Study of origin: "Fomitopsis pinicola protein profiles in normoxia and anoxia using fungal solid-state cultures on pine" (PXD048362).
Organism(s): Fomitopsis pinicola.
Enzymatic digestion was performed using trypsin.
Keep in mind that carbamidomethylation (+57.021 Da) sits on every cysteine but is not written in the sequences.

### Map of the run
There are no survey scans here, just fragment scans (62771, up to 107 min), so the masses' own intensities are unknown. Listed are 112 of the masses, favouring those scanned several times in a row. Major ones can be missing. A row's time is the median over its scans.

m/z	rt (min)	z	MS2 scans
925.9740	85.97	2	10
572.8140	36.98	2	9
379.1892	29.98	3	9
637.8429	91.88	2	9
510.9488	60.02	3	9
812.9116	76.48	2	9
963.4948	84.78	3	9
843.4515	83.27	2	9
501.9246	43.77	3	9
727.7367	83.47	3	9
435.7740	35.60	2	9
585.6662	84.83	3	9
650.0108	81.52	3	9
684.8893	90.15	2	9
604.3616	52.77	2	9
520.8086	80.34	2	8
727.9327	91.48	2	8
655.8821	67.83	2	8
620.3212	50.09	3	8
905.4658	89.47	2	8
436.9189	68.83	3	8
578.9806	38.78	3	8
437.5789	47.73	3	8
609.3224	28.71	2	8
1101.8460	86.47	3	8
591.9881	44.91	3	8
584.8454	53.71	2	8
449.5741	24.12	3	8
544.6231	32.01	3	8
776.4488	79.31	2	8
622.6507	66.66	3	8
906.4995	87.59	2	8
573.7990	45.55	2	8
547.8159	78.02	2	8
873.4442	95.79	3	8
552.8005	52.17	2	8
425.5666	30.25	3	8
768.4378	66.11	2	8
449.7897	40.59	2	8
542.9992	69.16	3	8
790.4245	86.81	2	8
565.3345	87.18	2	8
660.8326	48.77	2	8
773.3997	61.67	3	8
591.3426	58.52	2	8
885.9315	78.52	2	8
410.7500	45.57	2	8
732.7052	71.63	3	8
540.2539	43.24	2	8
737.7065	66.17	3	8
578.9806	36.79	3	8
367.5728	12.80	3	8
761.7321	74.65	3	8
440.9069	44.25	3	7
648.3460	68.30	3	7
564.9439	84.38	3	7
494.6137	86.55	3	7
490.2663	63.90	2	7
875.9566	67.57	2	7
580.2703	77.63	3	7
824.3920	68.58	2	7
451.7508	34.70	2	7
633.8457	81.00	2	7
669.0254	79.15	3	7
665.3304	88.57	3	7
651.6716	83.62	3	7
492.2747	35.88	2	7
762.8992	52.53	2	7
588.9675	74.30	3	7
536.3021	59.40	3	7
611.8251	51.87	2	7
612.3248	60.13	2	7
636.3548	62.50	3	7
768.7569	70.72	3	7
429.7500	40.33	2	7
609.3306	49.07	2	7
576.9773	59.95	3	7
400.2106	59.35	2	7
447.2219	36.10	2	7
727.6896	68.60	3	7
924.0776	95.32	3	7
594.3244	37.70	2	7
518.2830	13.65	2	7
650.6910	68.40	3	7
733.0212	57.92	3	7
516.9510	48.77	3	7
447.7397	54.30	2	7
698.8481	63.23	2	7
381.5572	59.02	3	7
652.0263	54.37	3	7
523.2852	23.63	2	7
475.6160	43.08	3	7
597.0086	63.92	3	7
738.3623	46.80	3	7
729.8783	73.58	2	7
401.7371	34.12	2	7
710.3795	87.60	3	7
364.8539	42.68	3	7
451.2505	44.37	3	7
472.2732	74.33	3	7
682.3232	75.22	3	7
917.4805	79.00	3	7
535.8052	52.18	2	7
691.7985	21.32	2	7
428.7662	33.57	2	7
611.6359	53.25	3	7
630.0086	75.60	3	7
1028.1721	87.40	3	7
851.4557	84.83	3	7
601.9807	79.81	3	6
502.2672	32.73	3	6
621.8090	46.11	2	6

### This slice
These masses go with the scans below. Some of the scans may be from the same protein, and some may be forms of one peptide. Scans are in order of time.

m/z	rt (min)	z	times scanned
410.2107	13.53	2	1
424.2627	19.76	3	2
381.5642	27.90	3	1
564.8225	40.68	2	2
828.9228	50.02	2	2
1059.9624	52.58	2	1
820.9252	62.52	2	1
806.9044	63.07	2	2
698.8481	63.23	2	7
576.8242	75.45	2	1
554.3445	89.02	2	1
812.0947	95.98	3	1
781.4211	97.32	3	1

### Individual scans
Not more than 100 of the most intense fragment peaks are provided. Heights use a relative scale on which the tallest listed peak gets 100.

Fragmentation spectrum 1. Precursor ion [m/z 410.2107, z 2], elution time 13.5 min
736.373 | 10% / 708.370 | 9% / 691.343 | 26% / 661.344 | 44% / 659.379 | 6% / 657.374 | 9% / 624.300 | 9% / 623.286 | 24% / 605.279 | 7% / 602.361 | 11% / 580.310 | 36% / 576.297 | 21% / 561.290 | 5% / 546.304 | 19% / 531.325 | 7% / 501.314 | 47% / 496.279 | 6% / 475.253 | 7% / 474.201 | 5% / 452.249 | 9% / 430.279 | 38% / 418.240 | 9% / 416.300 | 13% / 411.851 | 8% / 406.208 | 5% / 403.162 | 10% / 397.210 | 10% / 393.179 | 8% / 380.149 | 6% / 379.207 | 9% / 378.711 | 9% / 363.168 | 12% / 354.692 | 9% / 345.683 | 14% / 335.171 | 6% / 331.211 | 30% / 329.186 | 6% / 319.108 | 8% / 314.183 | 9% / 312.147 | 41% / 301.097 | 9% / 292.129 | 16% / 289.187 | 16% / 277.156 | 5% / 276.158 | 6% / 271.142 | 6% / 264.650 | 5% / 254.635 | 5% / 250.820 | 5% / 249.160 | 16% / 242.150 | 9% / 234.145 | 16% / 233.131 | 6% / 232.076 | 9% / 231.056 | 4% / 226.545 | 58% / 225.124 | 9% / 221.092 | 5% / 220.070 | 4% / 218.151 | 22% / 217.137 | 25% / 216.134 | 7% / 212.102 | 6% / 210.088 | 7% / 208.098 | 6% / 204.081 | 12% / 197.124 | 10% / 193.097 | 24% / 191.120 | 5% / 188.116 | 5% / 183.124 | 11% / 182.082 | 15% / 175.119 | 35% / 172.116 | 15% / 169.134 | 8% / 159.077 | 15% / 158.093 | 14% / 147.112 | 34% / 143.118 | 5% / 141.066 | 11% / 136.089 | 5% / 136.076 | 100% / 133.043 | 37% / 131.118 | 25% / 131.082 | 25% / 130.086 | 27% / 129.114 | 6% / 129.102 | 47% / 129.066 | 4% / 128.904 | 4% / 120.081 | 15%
Possible peptides:
- GTCAVGVR (prob. 98%)
Peak identities: 129.114 -> R immonium | 131.082 -> a2 | 133.043 -> C(cam) immonium | 141.066 -> b2-H2O | 158.093 -> y1-NH3 | 159.077 -> b2 | 175.119 -> y1 | 301.097 -> b3-H2O | 314.183 -> y3-NH3 | 319.108 -> b3 | 331.211 -> y3 | 430.279 -> y4 | 501.314 -> y5 | 661.344 -> y6

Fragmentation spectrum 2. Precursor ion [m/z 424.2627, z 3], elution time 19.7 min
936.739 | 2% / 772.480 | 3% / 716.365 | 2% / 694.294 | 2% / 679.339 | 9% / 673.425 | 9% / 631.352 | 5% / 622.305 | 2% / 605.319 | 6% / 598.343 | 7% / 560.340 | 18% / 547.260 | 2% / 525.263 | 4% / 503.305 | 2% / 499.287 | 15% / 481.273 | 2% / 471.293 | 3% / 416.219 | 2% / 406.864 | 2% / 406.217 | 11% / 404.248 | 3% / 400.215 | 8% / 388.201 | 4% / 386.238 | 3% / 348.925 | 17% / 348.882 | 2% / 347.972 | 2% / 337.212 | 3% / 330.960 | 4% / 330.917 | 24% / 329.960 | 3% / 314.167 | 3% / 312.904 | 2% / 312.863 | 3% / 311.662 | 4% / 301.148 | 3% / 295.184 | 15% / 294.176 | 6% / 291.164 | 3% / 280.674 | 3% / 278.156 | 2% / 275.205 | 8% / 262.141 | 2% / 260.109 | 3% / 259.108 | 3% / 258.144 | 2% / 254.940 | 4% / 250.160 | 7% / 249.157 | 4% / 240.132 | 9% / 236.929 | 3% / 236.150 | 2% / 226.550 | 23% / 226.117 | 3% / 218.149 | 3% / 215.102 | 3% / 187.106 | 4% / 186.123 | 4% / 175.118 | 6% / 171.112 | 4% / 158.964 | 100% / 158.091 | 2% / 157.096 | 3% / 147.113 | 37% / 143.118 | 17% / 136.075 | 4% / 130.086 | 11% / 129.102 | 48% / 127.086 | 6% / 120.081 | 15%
Possible peptides:
- GKDVVVLGVEKK (prob. 99%)
Peak identities: 129.102 -> y1-H2O | 130.086 -> y1-NH3 | 147.113 -> y1 | 186.123 -> b2 | 275.205 -> y2 | 280.674 -> y5 2+ | 291.164 -> b6-NH3 2+ | 301.148 -> b3 | 314.167 -> internal-DVV | 337.212 -> y6 2+ | 386.238 -> y3-H2O | 400.215 -> b4 | 404.248 -> y3 | 471.293 -> a5 | 481.273 -> b5-H2O | 499.287 -> b5 | 560.340 -> y5 | 673.425 -> y6 | 772.480 -> y7

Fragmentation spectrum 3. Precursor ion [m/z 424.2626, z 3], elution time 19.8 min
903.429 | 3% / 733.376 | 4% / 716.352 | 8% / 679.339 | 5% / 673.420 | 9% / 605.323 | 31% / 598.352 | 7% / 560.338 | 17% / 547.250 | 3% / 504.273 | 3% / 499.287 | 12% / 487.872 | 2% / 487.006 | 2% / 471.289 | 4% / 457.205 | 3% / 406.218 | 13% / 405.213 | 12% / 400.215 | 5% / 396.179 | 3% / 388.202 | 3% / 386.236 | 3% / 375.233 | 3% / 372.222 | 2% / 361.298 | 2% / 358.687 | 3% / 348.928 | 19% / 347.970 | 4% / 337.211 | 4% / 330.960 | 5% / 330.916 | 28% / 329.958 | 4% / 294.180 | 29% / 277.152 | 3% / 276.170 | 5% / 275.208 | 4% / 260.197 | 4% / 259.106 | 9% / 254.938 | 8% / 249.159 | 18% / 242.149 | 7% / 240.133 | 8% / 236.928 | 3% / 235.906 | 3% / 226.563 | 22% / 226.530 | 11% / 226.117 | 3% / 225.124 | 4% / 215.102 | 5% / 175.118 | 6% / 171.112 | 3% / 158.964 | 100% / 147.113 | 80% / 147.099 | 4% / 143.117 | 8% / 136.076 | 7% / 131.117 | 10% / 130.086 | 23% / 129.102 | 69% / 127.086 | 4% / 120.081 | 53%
The same precursor as scan 2 and at about the same time. Recurring here: that scan's b4, b5, y1, y2, y5, y6 and y6 2+.
Possible peptides:
- GKDVVVLGVEKK (prob. 99%)
Peak identities: 129.102 -> y1-H2O | 130.086 -> y1-NH3 | 147.113 -> y1 | 275.208 -> y2 | 337.211 -> y6 2+ | 372.222 -> a4 | 386.236 -> y3-H2O | 400.215 -> b4 | 471.289 -> a5 | 499.287 -> b5 | 560.338 -> y5 | 598.352 -> b6 | 673.420 -> y6

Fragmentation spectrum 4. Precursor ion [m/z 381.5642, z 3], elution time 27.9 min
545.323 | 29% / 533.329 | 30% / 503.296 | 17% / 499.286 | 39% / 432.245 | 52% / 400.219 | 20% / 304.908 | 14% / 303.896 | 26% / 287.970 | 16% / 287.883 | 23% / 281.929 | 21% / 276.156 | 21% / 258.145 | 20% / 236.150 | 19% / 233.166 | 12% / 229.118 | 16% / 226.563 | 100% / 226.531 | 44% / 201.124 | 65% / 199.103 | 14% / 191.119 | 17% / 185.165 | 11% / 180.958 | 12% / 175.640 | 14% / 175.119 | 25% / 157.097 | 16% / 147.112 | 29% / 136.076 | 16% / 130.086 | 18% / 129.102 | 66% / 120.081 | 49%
Compared with scan 3, this peptide measures about 128.10 Da lighter. Recurring here: scan 3's b4, b5 and y1. Shifted by that mass: that scan's y5 to 432.245 (y4 here).
Possible peptides:
- GKDVVVLGVEK (prob. 99%)
Peak identities: 129.102 -> y1-H2O | 130.086 -> y1-NH3 | 147.112 -> y1 | 258.145 -> y2-H2O | 276.156 -> y2 | 400.219 -> b4 | 432.245 -> y4 | 499.286 -> b5

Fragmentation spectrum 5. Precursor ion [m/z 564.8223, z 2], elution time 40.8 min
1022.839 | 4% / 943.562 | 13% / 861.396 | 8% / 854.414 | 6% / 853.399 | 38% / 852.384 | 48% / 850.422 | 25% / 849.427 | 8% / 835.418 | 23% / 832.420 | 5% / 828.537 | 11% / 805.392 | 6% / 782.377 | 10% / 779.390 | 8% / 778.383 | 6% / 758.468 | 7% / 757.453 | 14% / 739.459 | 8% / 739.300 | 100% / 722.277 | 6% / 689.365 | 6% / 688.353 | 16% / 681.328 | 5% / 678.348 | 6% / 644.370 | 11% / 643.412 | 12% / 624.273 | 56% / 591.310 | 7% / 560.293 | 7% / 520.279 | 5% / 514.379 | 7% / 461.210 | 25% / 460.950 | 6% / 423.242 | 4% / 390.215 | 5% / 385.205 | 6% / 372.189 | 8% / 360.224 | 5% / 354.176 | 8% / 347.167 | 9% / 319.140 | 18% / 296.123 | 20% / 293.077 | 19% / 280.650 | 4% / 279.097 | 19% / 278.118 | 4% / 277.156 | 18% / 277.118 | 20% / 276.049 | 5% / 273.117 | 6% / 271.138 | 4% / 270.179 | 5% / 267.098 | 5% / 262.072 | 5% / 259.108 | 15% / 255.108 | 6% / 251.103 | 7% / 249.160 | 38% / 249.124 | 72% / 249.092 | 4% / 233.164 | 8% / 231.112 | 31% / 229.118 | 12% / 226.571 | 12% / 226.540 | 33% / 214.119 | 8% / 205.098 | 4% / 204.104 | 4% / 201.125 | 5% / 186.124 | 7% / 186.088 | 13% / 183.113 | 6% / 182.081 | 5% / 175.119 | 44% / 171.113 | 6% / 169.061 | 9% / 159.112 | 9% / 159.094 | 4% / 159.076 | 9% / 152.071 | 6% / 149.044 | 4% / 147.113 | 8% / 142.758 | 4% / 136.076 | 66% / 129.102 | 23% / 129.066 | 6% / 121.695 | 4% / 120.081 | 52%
Possible peptides:
- GQSVLATPSIR (prob. 90%)
Peak identities: 169.061 -> b2-NH3 | 175.119 -> y1 | 186.088 -> b2 | 255.108 -> b3-H2O | 273.117 -> b3 | 354.176 -> b4-H2O | 372.189 -> b4 | 644.370 -> y6 | 739.459 -> y7-H2O | 757.453 -> y7 | 943.562 -> y9
Looks chimeric with: EFIDYNGDR, charge 2, m/z 564.75; its peaks: 277.118 -> b2 | 347.167 -> y3 | 461.210 -> y4 | 624.273 -> y5 | 739.300 -> y6 | 852.384 -> y7

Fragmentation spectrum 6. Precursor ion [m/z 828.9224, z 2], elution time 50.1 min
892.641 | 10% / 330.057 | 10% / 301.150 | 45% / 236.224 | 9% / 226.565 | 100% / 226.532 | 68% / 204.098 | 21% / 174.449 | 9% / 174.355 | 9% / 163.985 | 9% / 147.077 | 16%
Possible peptides:
- LAATAAGQAAM[Oxidation]LQAAPGQ (prob. 60%)
- another sequence or form (prob. 40%)
Peak identities: 147.077 -> y1 | 204.098 -> y2 | 301.150 -> y3

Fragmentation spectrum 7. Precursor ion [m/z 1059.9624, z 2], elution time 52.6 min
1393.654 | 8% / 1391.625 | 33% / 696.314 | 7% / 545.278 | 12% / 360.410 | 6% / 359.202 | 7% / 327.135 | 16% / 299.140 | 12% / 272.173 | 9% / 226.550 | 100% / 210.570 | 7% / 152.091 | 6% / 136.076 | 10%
Possible peptides:
- YYASDQPTANYQGDWSPR (prob. 90%)
Peak identities: 136.076 -> Y immonium | 272.173 -> y2 | 299.140 -> a2 | 327.135 -> b2 | 359.202 -> y3 | 545.278 -> y4 | 696.314 -> y12 2+ | 1391.625 -> y12

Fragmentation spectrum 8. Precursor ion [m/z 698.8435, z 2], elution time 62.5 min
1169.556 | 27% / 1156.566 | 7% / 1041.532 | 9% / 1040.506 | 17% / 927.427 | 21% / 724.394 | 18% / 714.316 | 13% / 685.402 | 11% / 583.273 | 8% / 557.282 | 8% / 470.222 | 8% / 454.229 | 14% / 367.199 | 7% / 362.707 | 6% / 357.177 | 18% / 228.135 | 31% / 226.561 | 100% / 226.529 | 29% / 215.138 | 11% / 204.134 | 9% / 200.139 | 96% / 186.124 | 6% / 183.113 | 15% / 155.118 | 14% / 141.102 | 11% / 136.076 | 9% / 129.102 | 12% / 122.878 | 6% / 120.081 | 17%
Possible peptides:
- NIEINVMESYGK (prob. 99%)
Peak identities: 129.102 -> y1-H2O | 136.076 -> Y immonium | 186.124 -> y2-H2O | 200.139 -> a2 | 204.134 -> y2 | 228.135 -> b2 | 357.177 -> b3 | 367.199 -> y3 | 454.229 -> y4 | 583.273 -> y5 | 714.316 -> y6 | 927.427 -> y8 | 1040.506 -> y9 | 1169.556 -> y10

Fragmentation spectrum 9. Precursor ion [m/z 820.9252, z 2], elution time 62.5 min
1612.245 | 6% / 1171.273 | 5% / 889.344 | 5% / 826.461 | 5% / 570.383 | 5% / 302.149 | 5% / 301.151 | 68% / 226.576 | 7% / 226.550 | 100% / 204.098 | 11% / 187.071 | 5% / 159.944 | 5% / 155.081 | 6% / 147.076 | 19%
Possible peptides:
- LAATAAGQAAMLQAAPGQ (prob. 60%)
- another sequence or form (prob. 40%)
Peak identities: 147.076 -> y1 | 155.081 -> internal-PG | 187.071 -> y2-NH3 | 204.098 -> y2 | 301.151 -> y3

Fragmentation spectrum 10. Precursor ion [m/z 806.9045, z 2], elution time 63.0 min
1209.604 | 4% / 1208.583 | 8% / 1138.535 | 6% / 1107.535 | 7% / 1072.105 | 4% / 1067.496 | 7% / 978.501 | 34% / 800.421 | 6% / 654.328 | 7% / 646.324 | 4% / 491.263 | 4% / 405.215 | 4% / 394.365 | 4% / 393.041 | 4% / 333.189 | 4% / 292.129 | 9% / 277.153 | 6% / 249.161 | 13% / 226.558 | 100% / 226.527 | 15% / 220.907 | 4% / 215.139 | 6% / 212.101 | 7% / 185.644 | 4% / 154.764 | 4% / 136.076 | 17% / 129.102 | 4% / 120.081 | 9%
Possible peptides:
- LYQTEPGGIYSAWK (prob. 99%)
Peak identities: 129.102 -> y1-H2O | 136.076 -> Y immonium | 212.101 -> internal-PGG | 249.161 -> a2 | 277.153 -> b2 | 333.189 -> y2 | 405.215 -> b3 | 491.263 -> y4 | 654.328 -> y5 | 978.501 -> y9 | 1107.535 -> y10 | 1208.583 -> y11

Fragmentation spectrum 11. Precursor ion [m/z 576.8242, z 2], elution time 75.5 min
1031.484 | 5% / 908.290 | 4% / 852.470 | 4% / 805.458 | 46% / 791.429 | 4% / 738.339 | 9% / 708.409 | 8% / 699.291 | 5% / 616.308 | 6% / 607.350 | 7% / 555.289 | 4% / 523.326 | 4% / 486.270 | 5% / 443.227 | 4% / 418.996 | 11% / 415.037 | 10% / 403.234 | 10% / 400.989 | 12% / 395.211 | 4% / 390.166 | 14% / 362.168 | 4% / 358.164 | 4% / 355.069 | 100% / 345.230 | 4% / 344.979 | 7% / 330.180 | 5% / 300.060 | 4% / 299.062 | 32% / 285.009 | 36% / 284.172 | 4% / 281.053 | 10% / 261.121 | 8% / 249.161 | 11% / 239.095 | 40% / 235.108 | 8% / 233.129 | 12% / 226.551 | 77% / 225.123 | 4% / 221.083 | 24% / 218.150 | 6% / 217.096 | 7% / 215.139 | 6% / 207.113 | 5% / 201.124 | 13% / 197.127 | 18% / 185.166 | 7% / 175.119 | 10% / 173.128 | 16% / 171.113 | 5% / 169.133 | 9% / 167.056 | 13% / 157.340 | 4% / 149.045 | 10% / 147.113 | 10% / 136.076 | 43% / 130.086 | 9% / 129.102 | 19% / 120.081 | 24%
Possible peptides:
- FSLPTYVGIR (prob. 99%)
Peak identities: 120.081 -> F immonium | 136.076 -> Y immonium | 175.119 -> y1 | 207.113 -> a2 | 217.096 -> b2-H2O | 235.108 -> b2 | 330.180 -> b3-H2O | 345.230 -> y3 | 403.234 -> y7 2+ | 607.350 -> y5 | 708.409 -> y6 | 805.458 -> y7

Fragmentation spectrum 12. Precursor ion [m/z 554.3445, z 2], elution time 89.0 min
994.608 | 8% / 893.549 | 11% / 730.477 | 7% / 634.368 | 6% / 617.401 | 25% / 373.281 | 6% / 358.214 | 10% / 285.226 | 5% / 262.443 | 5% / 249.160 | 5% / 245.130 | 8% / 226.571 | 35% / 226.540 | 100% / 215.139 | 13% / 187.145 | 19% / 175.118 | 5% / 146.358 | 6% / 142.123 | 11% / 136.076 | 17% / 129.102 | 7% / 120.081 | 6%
Possible peptides:
- ITYLPFLLK (prob. 85%)
- LTYLPFLLK (prob. 10%)
The I/L forms fit the peaks equally well.
Peak identities for the leading candidate: 120.081 -> F immonium | 129.102 -> y1-H2O | 136.076 -> Y immonium | 187.145 -> a2 | 215.139 -> b2 | 358.214 -> internal-LPF | 373.281 -> y3 | 617.401 -> y5 | 893.549 -> y7

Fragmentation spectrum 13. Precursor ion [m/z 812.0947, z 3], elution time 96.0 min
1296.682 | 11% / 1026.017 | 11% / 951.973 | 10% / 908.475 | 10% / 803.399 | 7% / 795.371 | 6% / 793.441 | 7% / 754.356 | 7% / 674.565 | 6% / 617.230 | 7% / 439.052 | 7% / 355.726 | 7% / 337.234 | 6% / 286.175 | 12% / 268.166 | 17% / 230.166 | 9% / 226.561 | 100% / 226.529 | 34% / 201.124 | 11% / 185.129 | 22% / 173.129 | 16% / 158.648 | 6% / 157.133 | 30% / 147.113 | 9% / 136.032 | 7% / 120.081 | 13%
Possible peptides:
- ALTVFSPDGHLFQVEYALEAVK (prob. 90%)
Peak identities: 120.081 -> F immonium | 147.113 -> y1 | 157.133 -> a2 | 185.129 -> b2 | 268.166 -> b3-H2O | 286.175 -> b3 | 793.441 -> y7 | 908.475 -> y16 2+ | 951.973 -> y17 2+ | 1296.682 -> y11

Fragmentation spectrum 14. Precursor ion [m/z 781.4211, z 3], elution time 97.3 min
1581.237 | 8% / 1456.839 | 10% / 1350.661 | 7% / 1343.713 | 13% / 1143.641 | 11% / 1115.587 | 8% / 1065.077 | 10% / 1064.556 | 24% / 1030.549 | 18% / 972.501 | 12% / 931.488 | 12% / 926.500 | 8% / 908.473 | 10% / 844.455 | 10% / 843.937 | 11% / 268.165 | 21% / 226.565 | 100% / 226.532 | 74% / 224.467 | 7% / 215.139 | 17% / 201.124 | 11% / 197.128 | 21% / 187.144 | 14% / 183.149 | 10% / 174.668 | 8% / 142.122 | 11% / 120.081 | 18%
Possible peptides:
- ITALEQTEIEAIVQEIEREK (prob. 90%)
Peak identities: 187.144 -> a2 | 197.128 -> b2-H2O | 215.139 -> b2 | 268.165 -> b3-H2O | 843.937 -> y14 2+ | 931.488 -> y7 | 972.501 -> y16 2+ | 1030.549 -> y8 | 1064.556 -> y18 2+ | 1143.641 -> y9 | 1343.713 -> y11

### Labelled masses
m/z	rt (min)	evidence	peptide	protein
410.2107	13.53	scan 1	GTCAVGVR	Proteasome subunit alpha type (S8G6Z7)
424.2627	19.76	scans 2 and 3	GKDVVVLGVEKK	Proteasome subunit alpha type (S8G6Z7)
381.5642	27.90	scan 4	GKDVVVLGVEK	Proteasome subunit alpha type (S8G6Z7)
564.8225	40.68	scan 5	GQSVLATPSIR	Dihydrolipoamide acetyltransferase component of pyruvate dehydrogenase complex (S8DP46)
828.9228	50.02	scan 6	LAATAAGQAAM[Oxidation]LQAAPGQ (uncertain)	Proteasome subunit alpha type (S8G6Z7), if the peptide is right
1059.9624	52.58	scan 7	YYASDQPTANYQGDWSPR	chitinase (S8E6T2)
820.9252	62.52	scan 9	LAATAAGQAAMLQAAPGQ (uncertain)	Proteasome subunit alpha type (S8G6Z7), if the peptide is right
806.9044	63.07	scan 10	LYQTEPGGIYSAWK	Proteasome subunit alpha type (S8G6Z7)
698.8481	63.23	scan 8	NIEINVMESYGK	Proteasome subunit alpha type (S8G6Z7)
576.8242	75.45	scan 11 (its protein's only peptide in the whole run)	FSLPTYVGIR	VIT domain-containing protein (S8FUA7) (rests on one peptide)
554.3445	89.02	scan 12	ITYLPFLLK	Dihydrolipoamide acetyltransferase component of pyruvate dehydrogenase complex (S8DP46)
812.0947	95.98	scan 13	ALTVFSPDGHLFQVEYALEAVK	Proteasome subunit alpha type (S8G6Z7)
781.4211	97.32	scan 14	ITALEQTEIEAIVQEIEREK	Proteasome subunit alpha type (S8G6Z7)

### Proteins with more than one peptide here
- Scans 1, 2, 3, 4, 8, 10, 13 and 14: 7 peptides of Proteasome subunit alpha type (FOMPIDRAFT_148258, S8G6Z7, Fomitopsis schrenkii). These scans cover residues 8-29, 31-50, 147-160 and 206-237 of its 265 residues. Scans 6 and 9 may belong here too.
- Scans 5 and 12: 2 peptides of Dihydrolipoamide acetyltransferase component of pyruvate dehydrogenase complex (FOMPIDRAFT_1132983, S8DP46, Fomitopsis schrenkii). These scans cover residues 167-177 and 320-328 of its 509 residues.